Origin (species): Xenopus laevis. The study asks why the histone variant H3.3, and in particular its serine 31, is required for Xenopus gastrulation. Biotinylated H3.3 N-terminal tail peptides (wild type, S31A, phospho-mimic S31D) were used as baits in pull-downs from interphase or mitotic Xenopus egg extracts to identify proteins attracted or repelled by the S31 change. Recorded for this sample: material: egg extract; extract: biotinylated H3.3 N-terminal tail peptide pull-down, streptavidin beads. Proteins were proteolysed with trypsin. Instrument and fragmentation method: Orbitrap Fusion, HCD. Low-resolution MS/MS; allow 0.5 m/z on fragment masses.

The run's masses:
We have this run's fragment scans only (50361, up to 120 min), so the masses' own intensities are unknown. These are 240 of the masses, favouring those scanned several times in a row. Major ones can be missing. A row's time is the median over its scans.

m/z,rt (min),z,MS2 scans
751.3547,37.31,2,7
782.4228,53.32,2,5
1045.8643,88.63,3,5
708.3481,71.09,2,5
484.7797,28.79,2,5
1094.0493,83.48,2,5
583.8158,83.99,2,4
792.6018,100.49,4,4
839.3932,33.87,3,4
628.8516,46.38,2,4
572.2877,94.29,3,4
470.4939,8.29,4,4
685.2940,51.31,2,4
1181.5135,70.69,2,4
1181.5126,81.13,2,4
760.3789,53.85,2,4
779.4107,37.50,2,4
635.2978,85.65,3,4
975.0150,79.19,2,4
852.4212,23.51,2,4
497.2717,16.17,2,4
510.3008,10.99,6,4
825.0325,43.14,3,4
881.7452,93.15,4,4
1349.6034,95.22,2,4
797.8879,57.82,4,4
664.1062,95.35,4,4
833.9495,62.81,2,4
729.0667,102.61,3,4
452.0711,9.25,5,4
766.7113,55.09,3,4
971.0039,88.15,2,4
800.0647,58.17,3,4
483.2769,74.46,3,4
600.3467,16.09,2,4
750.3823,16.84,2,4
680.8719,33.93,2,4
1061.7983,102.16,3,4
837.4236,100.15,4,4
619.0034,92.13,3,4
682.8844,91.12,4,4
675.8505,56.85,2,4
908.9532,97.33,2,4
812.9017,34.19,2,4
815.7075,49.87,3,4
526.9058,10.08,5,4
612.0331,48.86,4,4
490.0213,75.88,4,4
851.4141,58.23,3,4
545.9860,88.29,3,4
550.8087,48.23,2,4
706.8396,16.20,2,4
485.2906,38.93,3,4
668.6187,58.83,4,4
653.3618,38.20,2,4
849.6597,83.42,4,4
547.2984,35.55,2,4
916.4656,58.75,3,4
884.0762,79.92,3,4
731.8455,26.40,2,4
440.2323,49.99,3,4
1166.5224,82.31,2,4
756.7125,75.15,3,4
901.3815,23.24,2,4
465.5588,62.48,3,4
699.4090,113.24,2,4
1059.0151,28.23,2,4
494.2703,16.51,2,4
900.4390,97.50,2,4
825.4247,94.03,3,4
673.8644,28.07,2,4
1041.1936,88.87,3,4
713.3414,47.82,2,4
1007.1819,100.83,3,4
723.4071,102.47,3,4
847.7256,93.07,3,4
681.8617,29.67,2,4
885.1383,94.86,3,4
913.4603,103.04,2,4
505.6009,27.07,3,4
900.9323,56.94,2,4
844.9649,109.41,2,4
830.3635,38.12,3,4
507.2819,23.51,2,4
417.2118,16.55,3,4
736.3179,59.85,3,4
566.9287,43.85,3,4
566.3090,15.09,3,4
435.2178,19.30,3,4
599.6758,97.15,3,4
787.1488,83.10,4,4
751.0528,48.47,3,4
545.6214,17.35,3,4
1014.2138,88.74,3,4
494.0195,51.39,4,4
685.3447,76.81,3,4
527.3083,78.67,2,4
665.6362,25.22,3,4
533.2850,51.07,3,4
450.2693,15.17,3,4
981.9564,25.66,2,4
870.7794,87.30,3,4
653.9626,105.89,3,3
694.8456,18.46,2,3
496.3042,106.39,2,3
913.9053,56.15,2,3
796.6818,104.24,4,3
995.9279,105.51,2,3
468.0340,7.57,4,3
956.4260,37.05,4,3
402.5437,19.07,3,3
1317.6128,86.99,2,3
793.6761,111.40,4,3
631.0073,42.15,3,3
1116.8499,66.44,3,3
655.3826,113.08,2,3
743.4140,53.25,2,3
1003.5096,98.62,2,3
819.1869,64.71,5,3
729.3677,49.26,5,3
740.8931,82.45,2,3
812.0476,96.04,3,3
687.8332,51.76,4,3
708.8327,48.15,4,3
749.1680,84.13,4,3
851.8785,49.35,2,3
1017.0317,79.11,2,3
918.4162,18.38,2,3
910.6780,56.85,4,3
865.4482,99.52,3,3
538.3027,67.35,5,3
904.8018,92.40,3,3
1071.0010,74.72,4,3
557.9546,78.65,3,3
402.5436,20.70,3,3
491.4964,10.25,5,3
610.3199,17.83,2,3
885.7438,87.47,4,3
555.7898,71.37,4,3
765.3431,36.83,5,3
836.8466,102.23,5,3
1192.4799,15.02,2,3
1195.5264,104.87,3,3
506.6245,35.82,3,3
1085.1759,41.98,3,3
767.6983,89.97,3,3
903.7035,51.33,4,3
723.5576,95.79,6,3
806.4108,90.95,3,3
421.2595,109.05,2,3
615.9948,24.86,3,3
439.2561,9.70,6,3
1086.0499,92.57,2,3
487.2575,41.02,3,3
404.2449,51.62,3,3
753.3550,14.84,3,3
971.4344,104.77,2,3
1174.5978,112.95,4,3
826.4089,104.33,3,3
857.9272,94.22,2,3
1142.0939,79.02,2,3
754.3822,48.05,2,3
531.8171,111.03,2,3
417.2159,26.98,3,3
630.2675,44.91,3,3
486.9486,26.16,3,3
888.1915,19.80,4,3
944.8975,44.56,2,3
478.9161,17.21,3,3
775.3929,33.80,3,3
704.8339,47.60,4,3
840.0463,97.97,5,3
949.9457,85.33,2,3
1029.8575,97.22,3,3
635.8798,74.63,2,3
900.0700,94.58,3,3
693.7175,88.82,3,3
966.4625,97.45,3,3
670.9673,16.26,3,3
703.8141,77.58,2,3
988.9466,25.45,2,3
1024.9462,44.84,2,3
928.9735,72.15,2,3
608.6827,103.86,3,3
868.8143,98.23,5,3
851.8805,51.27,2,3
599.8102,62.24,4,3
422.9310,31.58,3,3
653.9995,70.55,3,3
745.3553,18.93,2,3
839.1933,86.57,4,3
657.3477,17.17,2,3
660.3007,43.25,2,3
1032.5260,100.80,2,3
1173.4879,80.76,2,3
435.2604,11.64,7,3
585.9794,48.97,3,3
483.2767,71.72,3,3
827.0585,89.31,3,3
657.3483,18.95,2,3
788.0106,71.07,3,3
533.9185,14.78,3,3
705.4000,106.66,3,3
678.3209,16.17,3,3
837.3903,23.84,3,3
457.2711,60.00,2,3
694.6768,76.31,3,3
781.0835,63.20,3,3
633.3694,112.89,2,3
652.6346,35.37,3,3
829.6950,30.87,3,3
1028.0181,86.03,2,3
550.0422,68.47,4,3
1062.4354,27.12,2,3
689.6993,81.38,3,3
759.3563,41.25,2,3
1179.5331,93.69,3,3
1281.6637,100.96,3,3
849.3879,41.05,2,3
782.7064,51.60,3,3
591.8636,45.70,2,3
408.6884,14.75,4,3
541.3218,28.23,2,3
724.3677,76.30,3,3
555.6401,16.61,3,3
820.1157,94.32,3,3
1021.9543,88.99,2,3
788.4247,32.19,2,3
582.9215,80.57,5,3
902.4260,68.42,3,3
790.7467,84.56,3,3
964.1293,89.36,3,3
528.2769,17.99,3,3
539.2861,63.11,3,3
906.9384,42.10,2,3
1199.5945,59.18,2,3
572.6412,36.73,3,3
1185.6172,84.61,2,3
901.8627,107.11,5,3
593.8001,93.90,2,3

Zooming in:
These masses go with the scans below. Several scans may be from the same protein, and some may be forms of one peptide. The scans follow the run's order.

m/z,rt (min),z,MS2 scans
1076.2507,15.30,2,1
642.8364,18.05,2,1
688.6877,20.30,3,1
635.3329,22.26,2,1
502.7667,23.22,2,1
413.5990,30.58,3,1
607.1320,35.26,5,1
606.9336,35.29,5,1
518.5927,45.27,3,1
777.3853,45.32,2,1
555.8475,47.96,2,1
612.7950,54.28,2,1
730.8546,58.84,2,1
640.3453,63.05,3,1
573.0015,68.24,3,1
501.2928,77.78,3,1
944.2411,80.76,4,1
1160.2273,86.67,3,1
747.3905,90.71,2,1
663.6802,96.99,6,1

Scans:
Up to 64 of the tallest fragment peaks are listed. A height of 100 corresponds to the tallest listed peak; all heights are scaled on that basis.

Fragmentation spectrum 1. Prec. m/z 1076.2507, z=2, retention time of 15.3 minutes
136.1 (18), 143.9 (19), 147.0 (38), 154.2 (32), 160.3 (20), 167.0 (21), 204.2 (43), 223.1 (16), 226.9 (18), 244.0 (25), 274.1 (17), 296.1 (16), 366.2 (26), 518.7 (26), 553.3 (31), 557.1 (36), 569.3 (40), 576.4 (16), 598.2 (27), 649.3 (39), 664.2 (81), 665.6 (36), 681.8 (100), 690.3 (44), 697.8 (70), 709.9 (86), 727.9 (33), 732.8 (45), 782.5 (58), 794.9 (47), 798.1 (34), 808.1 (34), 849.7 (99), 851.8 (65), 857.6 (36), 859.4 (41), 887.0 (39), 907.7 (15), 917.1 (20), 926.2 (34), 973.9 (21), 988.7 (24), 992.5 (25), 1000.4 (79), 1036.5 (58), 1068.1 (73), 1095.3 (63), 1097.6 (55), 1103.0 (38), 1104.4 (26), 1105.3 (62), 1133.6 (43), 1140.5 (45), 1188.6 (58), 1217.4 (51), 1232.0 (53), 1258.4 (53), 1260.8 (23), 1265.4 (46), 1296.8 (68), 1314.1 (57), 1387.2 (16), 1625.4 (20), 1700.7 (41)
Likeliest peptide: unassigned

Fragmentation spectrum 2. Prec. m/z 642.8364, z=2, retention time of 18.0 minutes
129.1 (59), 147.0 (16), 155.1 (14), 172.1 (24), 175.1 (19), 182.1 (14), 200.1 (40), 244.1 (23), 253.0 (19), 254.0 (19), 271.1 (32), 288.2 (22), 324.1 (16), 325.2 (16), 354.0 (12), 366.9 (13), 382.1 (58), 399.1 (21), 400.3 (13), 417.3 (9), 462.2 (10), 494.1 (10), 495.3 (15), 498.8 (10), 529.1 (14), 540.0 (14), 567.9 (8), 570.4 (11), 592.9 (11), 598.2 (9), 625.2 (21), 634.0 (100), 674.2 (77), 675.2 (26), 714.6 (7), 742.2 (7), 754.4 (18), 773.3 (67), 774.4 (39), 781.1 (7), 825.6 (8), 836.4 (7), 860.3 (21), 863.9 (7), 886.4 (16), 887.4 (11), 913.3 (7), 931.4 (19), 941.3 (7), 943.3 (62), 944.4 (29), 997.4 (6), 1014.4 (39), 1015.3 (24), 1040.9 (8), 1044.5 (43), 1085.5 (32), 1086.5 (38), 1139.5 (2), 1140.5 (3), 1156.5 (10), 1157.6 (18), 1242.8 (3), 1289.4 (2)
Likeliest peptide: QAAAGLVGQENAR
Confidence: 0.99
Protein: RuvB-like 1 (ruvbl1, Q9DE26)
What each peak is: parent-H2O 2+ (634.0); y6 (674.2); y7 (773.3); y9 (943.3); b5-NH3 (382.1); b2 (200.1); y7 13C (774.4); y10 (1014.4); b3 (271.1); y11 (1085.5); y9 13C (944.4); y6 13C (675.2); a2 (172.1); y10 13C (1015.3); b5 (399.1); b3-H2O (253.0); y1 (175.1); y8 (886.4); b4-NH3 (325.2); b4-H2O (324.1); b6-NH3 (495.3); b2-H2O (182.1); y8 13C (887.4); y12 (1156.5); y10-H2O 2+ (498.8); y10-NH3 (997.4); y12-NH3 (1139.5)

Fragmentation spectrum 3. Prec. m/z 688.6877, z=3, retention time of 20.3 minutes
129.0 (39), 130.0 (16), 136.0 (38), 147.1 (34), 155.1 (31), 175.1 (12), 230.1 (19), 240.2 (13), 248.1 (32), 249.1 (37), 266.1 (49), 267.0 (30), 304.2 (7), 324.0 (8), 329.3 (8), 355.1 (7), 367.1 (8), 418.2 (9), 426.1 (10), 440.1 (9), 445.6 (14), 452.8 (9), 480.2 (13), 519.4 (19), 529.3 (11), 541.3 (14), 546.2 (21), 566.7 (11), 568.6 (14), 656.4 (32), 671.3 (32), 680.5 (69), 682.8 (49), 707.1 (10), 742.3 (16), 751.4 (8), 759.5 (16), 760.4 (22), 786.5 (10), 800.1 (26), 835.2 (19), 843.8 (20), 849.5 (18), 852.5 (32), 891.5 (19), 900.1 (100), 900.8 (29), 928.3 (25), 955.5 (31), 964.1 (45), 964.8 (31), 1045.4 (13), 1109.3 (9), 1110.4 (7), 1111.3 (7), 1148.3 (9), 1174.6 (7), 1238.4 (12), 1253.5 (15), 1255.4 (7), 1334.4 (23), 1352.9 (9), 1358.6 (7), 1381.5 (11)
Likeliest peptide: HQTVQLPREGQEDQGLTK
Confidence: 0.99
Protein: Polypyrimidine tract-binding protein 1 (ptbp1.S, A0A8J0TSL9)
What each peak is: y16 2+ (900.1); parent-H2O 3+ (682.8); b2 (266.1); y17 2+ (964.1); y1-H2O (129.0); b2-NH3 (249.1); y1 (147.1); y2 (248.1); b15 2+ (852.5); y14 2+ (800.1); y5 (546.2); b15-NH3 2+ or b15-H2O 2+ (843.8); y2-H2O (230.1); y15 2+ (849.5); y15 3+ (566.7); y5-NH3 (529.3); y4 (418.2); b3 (367.1)

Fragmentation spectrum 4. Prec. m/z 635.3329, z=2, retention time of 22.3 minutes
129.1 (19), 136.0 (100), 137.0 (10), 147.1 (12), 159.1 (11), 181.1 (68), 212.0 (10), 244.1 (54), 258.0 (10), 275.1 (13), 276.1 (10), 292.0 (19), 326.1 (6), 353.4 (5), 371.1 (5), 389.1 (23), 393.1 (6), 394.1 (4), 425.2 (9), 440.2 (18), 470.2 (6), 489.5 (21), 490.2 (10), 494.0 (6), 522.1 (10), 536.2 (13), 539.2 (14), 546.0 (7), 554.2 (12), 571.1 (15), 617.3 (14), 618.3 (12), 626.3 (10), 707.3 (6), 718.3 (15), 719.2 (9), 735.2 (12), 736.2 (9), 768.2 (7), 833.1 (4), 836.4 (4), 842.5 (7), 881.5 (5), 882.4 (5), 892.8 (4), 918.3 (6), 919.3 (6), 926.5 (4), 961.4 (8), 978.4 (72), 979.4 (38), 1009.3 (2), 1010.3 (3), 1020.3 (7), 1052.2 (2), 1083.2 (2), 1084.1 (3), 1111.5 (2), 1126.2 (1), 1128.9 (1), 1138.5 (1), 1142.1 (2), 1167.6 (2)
Likeliest peptide: YQPNNVNPVPK
Confidence: 0.99
Protein: Zona occludens protein 1 (LOC108712948, A0A8J1MR69)
What each peak is: y9 (978.4); y2 (244.1); y9 13C (979.4); b3 (389.1); b2 (292.0); y4 (440.2); b5 (617.3); b2-NH3 (275.1); y5-H2O (536.2); y5 (554.2); y1 (147.1); parent-H2O 2+ (626.3); y9-NH3 (961.4); y3-NH3 (326.1); y8 (881.5); b3-H2O (371.1)

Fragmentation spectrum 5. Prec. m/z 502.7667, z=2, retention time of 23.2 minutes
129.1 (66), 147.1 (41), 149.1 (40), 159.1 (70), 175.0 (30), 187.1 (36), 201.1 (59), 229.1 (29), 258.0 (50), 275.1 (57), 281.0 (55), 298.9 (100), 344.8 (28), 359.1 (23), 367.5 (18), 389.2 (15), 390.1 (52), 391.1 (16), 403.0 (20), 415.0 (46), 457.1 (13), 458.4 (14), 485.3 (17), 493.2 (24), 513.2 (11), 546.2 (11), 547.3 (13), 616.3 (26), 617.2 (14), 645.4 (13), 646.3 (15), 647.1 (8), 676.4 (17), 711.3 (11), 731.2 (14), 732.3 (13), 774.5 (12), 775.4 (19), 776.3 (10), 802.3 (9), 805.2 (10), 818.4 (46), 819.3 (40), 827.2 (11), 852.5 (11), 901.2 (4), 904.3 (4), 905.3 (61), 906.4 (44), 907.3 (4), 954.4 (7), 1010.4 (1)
Likeliest peptide: VSSDLIDQK
Confidence: 0.99
Protein: Eukaryotic translation initiation factor 3 subunit L (eif3l, Q8AVJ0)
What each peak is: a2 (159.1); y1-H2O (129.1); y8 (905.3); y2 (275.1); y3 (390.1); y7 (818.4); y8 13C (906.4); y1 (147.1); b2 (187.1); y5 (616.3); y3 13C (391.1); b4 (389.2); y5 13C (617.2); y6 (731.2)

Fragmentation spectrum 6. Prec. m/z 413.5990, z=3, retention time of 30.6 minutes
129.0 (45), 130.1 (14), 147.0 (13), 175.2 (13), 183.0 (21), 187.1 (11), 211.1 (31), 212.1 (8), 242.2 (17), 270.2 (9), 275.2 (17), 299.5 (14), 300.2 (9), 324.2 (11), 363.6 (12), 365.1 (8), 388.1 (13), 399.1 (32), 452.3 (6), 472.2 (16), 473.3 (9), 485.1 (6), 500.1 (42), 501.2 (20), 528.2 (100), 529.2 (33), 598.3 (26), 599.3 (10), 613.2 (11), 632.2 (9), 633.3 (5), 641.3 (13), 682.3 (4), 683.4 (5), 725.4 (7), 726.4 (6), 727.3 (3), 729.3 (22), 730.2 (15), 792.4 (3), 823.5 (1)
Likeliest peptide: RLEEIPLLKK
Confidence: 0.99
Protein: Eukaryotic translation initiation factor 3 subunit A (eif3a, A2VD00)
What each peak is: b4 (528.2); a1 or y1-H2O (129.0); a4 (500.1); b4 13C (529.2); b3 (399.1); y5 (598.3); y2 (275.2); y5 2+ (299.5); y3 (388.1); b5 (641.3); y1 (147.0); y5 13C (599.3); b2 (270.2); b9 3+ (365.1); y8 2+ (485.1)

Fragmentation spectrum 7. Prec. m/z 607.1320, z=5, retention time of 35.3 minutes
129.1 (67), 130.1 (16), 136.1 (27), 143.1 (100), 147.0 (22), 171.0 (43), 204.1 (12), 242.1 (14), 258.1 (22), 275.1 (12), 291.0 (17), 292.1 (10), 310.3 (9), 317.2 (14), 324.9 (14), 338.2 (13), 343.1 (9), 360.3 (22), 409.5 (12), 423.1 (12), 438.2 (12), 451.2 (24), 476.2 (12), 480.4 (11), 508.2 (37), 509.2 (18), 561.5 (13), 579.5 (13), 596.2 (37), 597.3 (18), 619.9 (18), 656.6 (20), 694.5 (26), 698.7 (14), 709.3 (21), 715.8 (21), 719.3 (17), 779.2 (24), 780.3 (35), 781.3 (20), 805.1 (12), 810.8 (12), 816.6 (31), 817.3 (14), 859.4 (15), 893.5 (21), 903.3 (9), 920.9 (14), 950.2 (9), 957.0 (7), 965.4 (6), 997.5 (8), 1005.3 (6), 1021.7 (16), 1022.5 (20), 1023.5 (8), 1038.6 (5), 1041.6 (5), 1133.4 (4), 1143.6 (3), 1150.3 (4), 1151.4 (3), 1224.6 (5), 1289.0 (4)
Likeliest peptide: AVATIKPAHVLQEKEEQHQIAISAYQK via the M+1 peak
Confidence: 0.45
Competing matches: AVATIKPAHVLQ[Deamidated]EKEEQHQIAISAYQK, 0.20; AVATIKPAHVLQEKEEQ[Deamidated]HQIAISAYQK, 0.15
Protein: Eukaryotic translation initiation factor 3 subunit A (eif3a, A2VD00), if the peptide is right
What each peak is, taking the likeliest candidate: a2 (143.1); y1-H2O (129.1); b2 (171.0); y5 (596.2); y7 (780.3); y21 3+ (816.6); Y immonium (136.1); y2-NH3 (258.1); y1 (147.0); y6 (709.3); y8 (893.5); y7 13C (781.3); y17 2+ (1022.5); y4 (509.2); y5 13C (597.3); b3 (242.1); y2 (275.1); y3 (438.2); b4 (343.1); y16 2+ (965.4); b18 2+ (1005.3); y21 2+ (1224.6)

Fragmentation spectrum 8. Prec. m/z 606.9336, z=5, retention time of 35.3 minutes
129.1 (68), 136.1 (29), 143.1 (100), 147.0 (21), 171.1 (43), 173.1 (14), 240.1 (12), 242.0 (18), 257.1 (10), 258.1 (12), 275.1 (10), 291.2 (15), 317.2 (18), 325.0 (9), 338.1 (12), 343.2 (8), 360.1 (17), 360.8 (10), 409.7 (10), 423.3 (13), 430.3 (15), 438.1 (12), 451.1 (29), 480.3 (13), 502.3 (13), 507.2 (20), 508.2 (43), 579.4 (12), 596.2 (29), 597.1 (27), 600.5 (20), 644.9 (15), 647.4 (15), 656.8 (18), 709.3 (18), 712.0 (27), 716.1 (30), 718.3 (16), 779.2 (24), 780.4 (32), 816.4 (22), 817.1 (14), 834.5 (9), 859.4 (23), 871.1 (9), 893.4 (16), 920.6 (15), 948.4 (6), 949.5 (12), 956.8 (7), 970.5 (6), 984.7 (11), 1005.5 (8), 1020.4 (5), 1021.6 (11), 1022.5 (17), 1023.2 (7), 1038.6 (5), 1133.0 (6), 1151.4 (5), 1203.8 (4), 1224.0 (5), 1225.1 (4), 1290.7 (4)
Likeliest peptide: AVATIKPAHVLQEKEEQHQIAISAYQK
Confidence: 0.99
Protein: Eukaryotic translation initiation factor 3 subunit A (eif3a, A2VD00)
What each peak is: a2 (143.1); y1-H2O (129.1); b2 (171.1); y7 (780.4); Y immonium (136.1); y5 (596.2); y21 3+ (816.4); y1 (147.0); b3 (242.0); y6 (709.3); y17 2+ (1022.5); y8 (893.4); y3 (438.1); y9 (1021.6); y2-H2O (257.1); y2 (275.1); b4-H2O (325.0); b18 2+ (1005.5); b4 (343.2); b10-H2O (970.5); y21 2+ (1224.0)

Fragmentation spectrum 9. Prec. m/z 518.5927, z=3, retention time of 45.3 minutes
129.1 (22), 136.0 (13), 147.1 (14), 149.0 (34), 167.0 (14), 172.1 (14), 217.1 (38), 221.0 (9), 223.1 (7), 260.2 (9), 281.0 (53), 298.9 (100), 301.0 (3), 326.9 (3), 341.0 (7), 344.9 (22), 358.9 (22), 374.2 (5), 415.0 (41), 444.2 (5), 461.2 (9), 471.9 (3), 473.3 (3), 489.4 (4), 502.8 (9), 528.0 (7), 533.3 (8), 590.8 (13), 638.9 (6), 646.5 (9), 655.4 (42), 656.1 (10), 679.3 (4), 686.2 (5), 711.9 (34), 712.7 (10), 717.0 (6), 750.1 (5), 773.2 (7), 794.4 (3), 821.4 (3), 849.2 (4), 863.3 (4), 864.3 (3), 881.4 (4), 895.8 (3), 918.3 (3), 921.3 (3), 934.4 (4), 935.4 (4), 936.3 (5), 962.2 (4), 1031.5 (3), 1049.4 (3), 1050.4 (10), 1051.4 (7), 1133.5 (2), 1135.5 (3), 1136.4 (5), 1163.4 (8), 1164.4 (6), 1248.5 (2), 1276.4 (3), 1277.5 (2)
Likeliest peptide: MLEDRDSFVSNLK
Confidence: 0.99
Protein: Eukaryotic translation initiation factor 3 subunit A (eif3a, A2VD00)
What each peak is: y5 2+ (281.0); y11 2+ (655.4); a2 (217.1); y12 2+ (711.9); y1-H2O (129.1); y1 (147.1); y10 2+ or b10 2+ (590.8); y4 (461.2); y2 (260.2); y11-H2O 2+ (646.5); y9 2+ (533.3); y4-NH3 (444.2); y7 (794.4)

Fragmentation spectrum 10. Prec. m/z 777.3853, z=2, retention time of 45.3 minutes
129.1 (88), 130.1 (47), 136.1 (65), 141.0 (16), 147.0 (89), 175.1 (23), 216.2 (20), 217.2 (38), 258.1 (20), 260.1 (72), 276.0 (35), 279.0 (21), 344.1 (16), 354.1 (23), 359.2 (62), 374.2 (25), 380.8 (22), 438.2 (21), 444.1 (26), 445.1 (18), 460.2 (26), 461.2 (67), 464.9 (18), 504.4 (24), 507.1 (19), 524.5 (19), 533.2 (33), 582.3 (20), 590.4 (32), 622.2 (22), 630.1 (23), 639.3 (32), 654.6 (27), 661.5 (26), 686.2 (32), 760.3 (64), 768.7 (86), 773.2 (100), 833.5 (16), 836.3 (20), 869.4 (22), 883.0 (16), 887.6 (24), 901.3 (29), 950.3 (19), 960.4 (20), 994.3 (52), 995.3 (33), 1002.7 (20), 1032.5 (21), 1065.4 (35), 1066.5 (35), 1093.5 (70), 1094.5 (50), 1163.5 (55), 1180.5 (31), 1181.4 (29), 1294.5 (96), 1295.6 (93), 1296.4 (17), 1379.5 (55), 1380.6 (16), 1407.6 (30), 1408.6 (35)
The same neutral mass as scan 9, in a different charge state and at about the same time. Shared peaks include that scan's y1, y2, y4 and y9 2+.
Likeliest peptide: MLEDRDSFVSNLK
Confidence: 0.99
Protein: Eukaryotic translation initiation factor 3 subunit A (eif3a, A2VD00)
What each peak is: b11 (1294.5); b11 13C (1295.6); y1 (147.0); y1-H2O (129.1); y2 (260.1); b9 (1093.5); y4 (461.2); b6 (760.3); b10-NH3 or y10-NH3 (1163.5); b8 (994.3); b9 13C (1094.5); a2 (217.2); y9 (1065.4); y9 2+ (533.2); b8 13C (995.3); y10 or b10 (1180.5); b12 (1407.6); y4-NH3 (444.1); y3 or b3 (374.2); y6 2+ (354.1); b6 2+ (380.8)

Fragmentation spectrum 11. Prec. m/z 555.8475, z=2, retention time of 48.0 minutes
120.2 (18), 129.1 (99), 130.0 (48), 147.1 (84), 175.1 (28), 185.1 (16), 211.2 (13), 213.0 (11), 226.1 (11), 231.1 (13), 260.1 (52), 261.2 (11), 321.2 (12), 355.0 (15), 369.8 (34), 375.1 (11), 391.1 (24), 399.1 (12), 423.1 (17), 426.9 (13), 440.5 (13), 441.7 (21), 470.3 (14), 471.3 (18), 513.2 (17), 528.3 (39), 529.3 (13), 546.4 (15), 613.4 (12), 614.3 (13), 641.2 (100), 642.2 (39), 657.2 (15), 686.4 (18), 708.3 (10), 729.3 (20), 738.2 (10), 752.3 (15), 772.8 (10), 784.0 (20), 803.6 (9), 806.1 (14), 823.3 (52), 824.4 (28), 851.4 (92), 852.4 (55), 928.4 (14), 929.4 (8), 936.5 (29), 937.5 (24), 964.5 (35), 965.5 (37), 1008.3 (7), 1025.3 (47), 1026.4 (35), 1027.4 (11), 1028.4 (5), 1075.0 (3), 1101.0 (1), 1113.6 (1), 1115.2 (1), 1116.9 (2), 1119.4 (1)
Relative to scan 6, the neutral mass is about 128.09 Da lighter. Shared peaks include scan 6's b3, b4, b5 and y1. Moved by the same mass: scan 6's y3 to 260.1 (y2 here), y5 to 470.3 (y4 here).
Likeliest peptide: RLEEIPLLK
Confidence: 0.95
Protein: Eukaryotic translation initiation factor 3 subunit A (eif3a, A2VD00)
What each peak is: b5 (641.2); a1 (129.1); b7 (851.4); y1 (147.1); b7 13C (852.4); y2 (260.1); b4 (528.3); b5 13C (642.2); b8 (964.5); b6 2+ (369.8); y8-H2O or a8 (936.5); y4 (470.3); b4 13C (529.3); b5 2+ (321.2); b3 (399.1); b6 (738.2)

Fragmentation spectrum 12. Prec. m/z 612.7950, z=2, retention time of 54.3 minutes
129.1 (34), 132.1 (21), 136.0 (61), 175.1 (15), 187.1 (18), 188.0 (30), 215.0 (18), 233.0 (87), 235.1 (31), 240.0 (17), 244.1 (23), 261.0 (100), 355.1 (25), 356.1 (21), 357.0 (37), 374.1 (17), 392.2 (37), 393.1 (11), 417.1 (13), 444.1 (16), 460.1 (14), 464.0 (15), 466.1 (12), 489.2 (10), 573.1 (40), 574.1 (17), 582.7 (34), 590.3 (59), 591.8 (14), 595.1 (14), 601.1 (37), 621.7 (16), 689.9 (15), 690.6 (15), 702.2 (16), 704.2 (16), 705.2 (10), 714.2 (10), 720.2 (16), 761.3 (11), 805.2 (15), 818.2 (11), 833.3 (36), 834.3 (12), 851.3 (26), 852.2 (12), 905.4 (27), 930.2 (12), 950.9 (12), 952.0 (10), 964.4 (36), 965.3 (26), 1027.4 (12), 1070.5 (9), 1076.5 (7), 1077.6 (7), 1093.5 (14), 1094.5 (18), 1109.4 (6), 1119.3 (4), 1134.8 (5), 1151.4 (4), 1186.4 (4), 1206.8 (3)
Likeliest peptide: MELSKDEPYL
Confidence: 0.99
Protein: NADH dehydrogenase [ubiquinone] 1 alpha subcomplex subunit 7 (ndufa7.L, A0A974DYD5)
What each peak is: b2 (261.0); a2 (233.0); Y immonium (136.0); y3 (392.2); y8 (964.4); b7 (833.3); y7 (851.3); y8 13C (965.3); y1 (132.1); b3 (374.1); b6 (704.2); a7 (805.2); y9 (1093.5); b7 2+ or y7-H2O 2+ (417.1); y7 13C (852.2); y3 13C (393.1); b6 13C (705.2)

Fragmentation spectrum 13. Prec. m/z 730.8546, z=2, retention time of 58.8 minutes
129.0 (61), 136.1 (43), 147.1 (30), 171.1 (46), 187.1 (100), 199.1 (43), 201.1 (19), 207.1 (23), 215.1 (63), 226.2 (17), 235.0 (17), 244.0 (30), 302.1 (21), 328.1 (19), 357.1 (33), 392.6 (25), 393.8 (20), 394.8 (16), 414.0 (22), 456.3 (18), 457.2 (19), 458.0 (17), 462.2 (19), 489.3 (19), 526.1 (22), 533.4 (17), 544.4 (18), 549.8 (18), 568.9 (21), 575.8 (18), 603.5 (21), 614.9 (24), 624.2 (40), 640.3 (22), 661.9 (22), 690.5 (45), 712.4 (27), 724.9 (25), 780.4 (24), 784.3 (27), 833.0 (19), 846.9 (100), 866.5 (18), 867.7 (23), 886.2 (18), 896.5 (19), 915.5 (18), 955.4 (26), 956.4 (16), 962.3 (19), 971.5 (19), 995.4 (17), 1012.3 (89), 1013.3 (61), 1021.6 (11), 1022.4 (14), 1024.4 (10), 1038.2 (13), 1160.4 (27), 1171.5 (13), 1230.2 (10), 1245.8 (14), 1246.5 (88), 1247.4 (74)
Likeliest peptide: TLSFGSDLNYSTR
Confidence: 0.99
Protein: Eukaryotic translation initiation factor 3 subunit A (eif3a, A2VD00)
What each peak is: a2 (187.1); y9 (1012.3); y11 (1246.5); y11 13C (1247.4); b2 (215.1); y9 13C (1013.3); Y immonium (136.1); y11 2+ (624.2); y8 (955.4); y5 (640.3); y4 (526.1); b3 (302.1); y9-NH3 (995.4); y8 13C (956.4)

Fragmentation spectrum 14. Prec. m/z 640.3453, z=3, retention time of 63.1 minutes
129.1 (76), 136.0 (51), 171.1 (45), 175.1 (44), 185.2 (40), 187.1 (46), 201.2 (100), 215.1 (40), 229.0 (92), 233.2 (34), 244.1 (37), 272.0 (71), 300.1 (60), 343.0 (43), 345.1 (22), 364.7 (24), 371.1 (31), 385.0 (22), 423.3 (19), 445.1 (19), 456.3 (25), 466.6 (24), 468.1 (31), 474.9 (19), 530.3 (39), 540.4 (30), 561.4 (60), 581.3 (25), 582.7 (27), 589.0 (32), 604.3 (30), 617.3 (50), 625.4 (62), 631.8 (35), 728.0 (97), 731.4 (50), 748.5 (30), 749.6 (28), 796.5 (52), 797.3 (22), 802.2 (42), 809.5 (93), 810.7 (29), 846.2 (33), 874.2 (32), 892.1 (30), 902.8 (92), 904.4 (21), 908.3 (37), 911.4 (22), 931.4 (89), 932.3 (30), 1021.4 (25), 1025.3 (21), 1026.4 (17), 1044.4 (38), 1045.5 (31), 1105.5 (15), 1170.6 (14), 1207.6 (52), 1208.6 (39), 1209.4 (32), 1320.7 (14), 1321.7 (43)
Likeliest peptide: VEVGDVIYIEANSGAVKR
Confidence: 0.99
Protein: RuvB-like 1 (ruvbl1, Q9DE26)
What each peak is: b2 (229.0); y9 (931.4); a3 (300.1); y11 (1207.6); y15 2+ (796.5); Y immonium (136.0); y6 (617.3); y7 (731.4); y1 (175.1); y11 13C (1208.6); y5 (530.3); y10 (1044.4); y16 2+ (846.2); y10 13C (1045.5); y11 2+ (604.3); y9 13C (932.3); b6-H2O (581.3); y4-NH3 (456.3); y9 2+ (466.6); b4 (385.0); b11-H2O (1170.6); y12 (1320.7)

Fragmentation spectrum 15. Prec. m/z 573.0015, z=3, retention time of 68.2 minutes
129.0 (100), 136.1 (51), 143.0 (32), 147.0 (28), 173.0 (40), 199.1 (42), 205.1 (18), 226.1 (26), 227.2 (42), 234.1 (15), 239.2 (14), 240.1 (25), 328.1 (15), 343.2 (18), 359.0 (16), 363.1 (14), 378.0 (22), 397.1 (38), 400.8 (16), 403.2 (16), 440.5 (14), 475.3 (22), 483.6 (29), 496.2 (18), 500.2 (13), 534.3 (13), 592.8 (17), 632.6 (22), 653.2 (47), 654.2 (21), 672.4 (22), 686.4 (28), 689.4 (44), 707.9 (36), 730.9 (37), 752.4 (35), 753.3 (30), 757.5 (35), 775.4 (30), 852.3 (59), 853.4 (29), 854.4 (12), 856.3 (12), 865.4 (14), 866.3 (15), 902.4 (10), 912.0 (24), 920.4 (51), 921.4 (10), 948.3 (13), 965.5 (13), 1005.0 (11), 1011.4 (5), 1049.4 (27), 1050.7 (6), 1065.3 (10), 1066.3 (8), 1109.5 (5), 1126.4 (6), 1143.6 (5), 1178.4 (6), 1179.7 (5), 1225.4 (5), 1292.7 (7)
Likeliest peptide: KQPALDVLYDVIKSK
Confidence: 0.99
Protein: Eukaryotic translation initiation factor 3 subunit A (eif3a, A2VD00)
What each peak is: y1-H2O or b2 2+ (129.0); y7 (852.3); Y immonium (136.1); b6 (653.2); y6 (689.4); y13 2+ (730.9); b7 (752.4); y7 13C (853.4); y8 2+ (483.6); y1 (147.0); b2-NH3 (240.1); y6-NH3 (672.4); y4 (475.3); b6 13C (654.2); y2 (234.1); b2-H2O (239.2); b8 (865.4); y8 (965.5); y11 (1292.7); y10 (1179.7); b10 (1143.6)

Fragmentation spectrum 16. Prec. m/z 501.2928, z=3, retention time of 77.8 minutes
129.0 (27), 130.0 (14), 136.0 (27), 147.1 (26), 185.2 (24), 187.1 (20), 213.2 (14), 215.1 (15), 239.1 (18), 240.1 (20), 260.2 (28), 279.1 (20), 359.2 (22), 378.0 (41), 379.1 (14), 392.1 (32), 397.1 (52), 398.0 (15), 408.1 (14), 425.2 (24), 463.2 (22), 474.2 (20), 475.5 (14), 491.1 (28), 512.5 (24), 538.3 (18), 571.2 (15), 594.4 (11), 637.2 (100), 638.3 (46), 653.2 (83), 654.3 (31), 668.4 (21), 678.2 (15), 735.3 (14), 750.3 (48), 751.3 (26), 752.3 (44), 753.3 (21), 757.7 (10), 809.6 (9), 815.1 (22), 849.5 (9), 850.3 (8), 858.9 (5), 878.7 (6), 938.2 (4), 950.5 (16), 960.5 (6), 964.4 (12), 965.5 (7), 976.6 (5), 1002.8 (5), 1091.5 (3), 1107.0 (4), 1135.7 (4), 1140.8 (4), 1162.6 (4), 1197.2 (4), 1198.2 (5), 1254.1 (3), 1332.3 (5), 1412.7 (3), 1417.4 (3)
Compared with scan 15, the neutral mass is about 215.13 Da lighter. Recurring here: that scan's b6, b7 and y1. Shifted by that mass: scan 15's y4 to 260.2 (y2 here), y6 to 474.2 (y4 here), y7 to 637.2 (y5 here), y8 to 750.3 (y6 here), y10 to 964.4 (y8 here).
Likeliest peptide: KQPALDVLYDVIK
Confidence: 0.99
Protein: Eukaryotic translation initiation factor 3 subunit A (eif3a, A2VD00)
What each peak is: y5 (637.2); b6 (653.2); a4 (397.1); y6 (750.3); y5 13C (638.3); b7 (752.3); b6 13C (654.3); y2 (260.2); Y immonium (136.0); y1-H2O or b2 2+ (129.0); y1 (147.1); y6 13C (751.3); b4 or y7 2+ (425.2); y3 (359.2); b7 13C (753.3); y4 (474.2); b2-NH3 (240.1); b5 (538.3); b2-H2O (239.1); b12 2+ or y12-H2O 2+ (678.2); b4 2+ (213.2); b4-NH3 (408.1); b7-NH3 (735.3); y8 (964.4); y7 (849.5); y8 13C (965.5)

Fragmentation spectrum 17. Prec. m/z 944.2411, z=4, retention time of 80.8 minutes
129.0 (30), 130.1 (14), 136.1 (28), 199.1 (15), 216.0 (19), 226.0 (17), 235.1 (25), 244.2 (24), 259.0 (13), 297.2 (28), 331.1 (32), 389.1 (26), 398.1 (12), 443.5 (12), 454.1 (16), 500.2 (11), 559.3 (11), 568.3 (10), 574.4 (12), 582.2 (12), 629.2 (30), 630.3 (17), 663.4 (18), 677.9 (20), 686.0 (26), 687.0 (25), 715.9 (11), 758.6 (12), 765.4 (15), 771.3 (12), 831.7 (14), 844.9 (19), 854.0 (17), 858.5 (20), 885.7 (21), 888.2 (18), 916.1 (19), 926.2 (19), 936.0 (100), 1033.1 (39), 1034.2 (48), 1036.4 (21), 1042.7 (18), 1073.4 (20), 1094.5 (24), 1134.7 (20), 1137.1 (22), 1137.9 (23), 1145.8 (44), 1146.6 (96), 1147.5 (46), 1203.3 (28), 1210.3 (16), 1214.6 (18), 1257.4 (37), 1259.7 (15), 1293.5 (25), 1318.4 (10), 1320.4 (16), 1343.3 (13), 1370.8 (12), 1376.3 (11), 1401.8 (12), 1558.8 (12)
Likeliest peptide: SFDKPTPLLSGNILPEPAKPAQSQSQLSFNSYPSK
Confidence: 0.90
Protein: Zona occludens protein 1 (LOC108712948, A0A8J1MR69)
What each peak is: y21 2+ (1146.6); y19 2+ (1033.1); y11 (1257.4); y3 (331.1); y1-H2O (129.0); b12 2+ or y11 2+ (629.2); Y immonium (136.1); b13 2+ (686.0); b2 (235.1); b31 3+ (1094.5); y2-H2O (216.0); b13 (1370.8); b9 2+ (500.2)

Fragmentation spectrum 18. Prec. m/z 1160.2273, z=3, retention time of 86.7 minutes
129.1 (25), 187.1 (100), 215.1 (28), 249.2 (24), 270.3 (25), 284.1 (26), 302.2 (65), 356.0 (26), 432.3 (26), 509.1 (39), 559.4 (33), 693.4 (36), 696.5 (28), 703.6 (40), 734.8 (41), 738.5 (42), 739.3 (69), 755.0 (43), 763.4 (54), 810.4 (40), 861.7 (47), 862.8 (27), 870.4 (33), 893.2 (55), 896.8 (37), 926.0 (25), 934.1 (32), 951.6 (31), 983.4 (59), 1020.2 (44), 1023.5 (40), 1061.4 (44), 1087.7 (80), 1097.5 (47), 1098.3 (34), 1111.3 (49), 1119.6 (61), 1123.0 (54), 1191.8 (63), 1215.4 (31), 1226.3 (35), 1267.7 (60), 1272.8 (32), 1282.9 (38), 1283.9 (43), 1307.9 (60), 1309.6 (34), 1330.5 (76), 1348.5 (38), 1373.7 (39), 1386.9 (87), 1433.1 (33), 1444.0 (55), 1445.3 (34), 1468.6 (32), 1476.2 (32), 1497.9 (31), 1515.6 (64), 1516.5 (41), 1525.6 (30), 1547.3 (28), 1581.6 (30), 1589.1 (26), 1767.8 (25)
Likeliest peptide: TLSFGSDLNYSTREDAPVGPFLQNMPSEHIR
Confidence: 0.90
Protein: Eukaryotic translation initiation factor 3 subunit A (eif3a, A2VD00)
What each peak is: a2 (187.1); b3 (302.2); y27 2+ (1515.6); y8 (983.4); y25 2+ (1444.0); y13 2+ (763.4); y9 (1111.3); y19 2+ (1097.5); y15 2+ (861.7); y6 (738.5); y16 2+ (896.8); y22 2+ (1272.8); y12 (1468.6); y13 (1525.6); b2 (215.1); y28 2+ (1589.1); b3-H2O (284.1); y2-H2O (270.3)

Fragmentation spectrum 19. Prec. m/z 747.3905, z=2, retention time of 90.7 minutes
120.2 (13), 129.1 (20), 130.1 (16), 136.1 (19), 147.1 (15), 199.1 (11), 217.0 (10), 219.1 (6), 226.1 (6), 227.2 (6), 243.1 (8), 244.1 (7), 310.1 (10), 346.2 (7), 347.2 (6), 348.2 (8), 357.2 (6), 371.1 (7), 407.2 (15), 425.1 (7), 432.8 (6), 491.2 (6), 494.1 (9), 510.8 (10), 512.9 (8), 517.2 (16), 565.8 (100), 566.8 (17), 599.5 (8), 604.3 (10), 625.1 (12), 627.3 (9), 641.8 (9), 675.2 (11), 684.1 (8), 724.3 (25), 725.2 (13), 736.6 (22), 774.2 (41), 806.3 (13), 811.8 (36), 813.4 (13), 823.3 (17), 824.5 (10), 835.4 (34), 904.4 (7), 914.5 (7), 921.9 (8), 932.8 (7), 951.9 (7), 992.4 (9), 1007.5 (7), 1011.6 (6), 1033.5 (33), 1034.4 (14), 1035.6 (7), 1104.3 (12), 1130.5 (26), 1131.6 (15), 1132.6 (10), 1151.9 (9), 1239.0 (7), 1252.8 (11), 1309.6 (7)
Likeliest peptide: ESFPPLVVMSPYK
Confidence: 0.99
Protein: NADH dehydrogenase [ubiquinone] 1 alpha subcomplex subunit 7 (ndufa7.L, A0A974DYD5)
What each peak is: y10 2+ (565.8); y9 (1033.5); y10 (1130.5); y6 (724.3); Y immonium (136.1); y7 (823.3); y9 2+ (517.2); y10 13C (1131.6); y3 (407.2); y1 (147.1); y9 13C (1034.4); y6 13C (725.2); y7-NH3 (806.3); y5 (625.1); b2-H2O (199.1); y7 13C (824.5); b2 (217.0); y2 (310.1); y4 (494.1); b3-H2O (346.2)

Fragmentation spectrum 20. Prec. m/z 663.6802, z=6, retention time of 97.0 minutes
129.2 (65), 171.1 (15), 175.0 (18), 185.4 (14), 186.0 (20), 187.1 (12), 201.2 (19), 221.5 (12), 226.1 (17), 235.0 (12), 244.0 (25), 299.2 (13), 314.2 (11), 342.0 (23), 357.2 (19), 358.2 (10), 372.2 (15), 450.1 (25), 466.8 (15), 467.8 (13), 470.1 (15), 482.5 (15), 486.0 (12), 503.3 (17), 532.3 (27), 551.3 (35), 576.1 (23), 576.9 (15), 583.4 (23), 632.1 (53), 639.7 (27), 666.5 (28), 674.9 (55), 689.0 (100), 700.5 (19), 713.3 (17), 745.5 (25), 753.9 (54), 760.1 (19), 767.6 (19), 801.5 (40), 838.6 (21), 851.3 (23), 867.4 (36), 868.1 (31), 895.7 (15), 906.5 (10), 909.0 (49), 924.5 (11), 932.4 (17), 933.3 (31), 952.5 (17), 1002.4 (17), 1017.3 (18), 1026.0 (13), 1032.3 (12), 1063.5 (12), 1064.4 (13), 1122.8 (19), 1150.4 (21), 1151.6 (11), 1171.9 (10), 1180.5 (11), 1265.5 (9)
Likeliest peptide: KEVIQDVTLHDLDVANARPQGGQDILSMMGQLMKPK via the M+1 peak
Confidence: 0.90
Protein: RuvB-like 1 (ruvbl1, Q9DE26)
What each peak is: y12 2+ (689.0); b13 2+ (753.9); y11 2+ (632.1); y7 (801.5); y16 2+ or b24 3+ (867.4); y9 2+ (532.3); b11 2+ (639.7); y2 (244.0); b3 or b6 2+ (357.2); y21 3+ or b21 3+ (767.6); b6 (713.3); y8 (932.4); y2-H2O (226.1); y4 (503.3); y8 2+ (466.8); b4 (470.1); y3 (372.2); y9 (1063.5)

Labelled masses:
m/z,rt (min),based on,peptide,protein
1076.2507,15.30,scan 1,unassigned,-
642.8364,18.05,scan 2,QAAAGLVGQENAR,ruvbl1
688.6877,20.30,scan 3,HQTVQLPREGQEDQGLTK,ptbp1.S
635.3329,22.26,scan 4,YQPNNVNPVPK,Zona occludens protein 1 (A0A8J1MR69)
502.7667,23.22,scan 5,VSSDLIDQK,eif3l
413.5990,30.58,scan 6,RLEEIPLLKK,eif3a
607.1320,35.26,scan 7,AVATIKPAHVLQEKEEQHQIAISAYQK via the M+1 peak (only a guess),"eif3a, if the peptide is right"
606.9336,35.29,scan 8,AVATIKPAHVLQEKEEQHQIAISAYQK,eif3a
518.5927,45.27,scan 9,MLEDRDSFVSNLK,eif3a
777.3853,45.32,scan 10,MLEDRDSFVSNLK,eif3a
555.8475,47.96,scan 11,RLEEIPLLK,eif3a
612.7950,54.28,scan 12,MELSKDEPYL,ndufa7.L
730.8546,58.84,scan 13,TLSFGSDLNYSTR,eif3a
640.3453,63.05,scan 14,VEVGDVIYIEANSGAVKR,ruvbl1
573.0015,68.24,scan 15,KQPALDVLYDVIKSK,eif3a
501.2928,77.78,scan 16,KQPALDVLYDVIK,eif3a
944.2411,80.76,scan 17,SFDKPTPLLSGNILPEPAKPAQSQSQLSFNSYPSK,Zona occludens protein 1 (A0A8J1MR69)
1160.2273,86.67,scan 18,TLSFGSDLNYSTREDAPVGPFLQNMPSEHIR,eif3a
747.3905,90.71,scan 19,ESFPPLVVMSPYK,ndufa7.L
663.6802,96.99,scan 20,KEVIQDVTLHDLDVANARPQGGQDILSMMGQLMKPK via the M+1 peak,ruvbl1

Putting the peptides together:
- Scans 2, 14 and 20: 3 peptides of RuvB-like 1 (ruvbl1, Q9DE26). These scans cover residues 34-46, 185-202 and 232-267 of its 456 residues.
- Scans 4 and 17: 2 peptides of Zona occludens protein 1 (LOC108712948, A0A8J1MR69). These scans cover residues 1442-1476 and 1665-1675 of its 1831 residues.
- Scans 6, 8, 9, 10, 11, 13, 15, 16 and 18: 8 peptides of Eukaryotic translation initiation factor 3 subunit A (eif3a, A2VD00). These scans cover residues 24-38, 490-520, 533-559, 703-712 and 753-765 of its 1424 residues. Scan 7 may belong here too.
- Scans 12 and 19: 2 peptides of NADH dehydrogenase [ubiquinone] 1 alpha subcomplex subunit 7 (ndufa7.L, A0A974DYD5). These scans cover residues 62-74 and 106-115 of its 115 residues.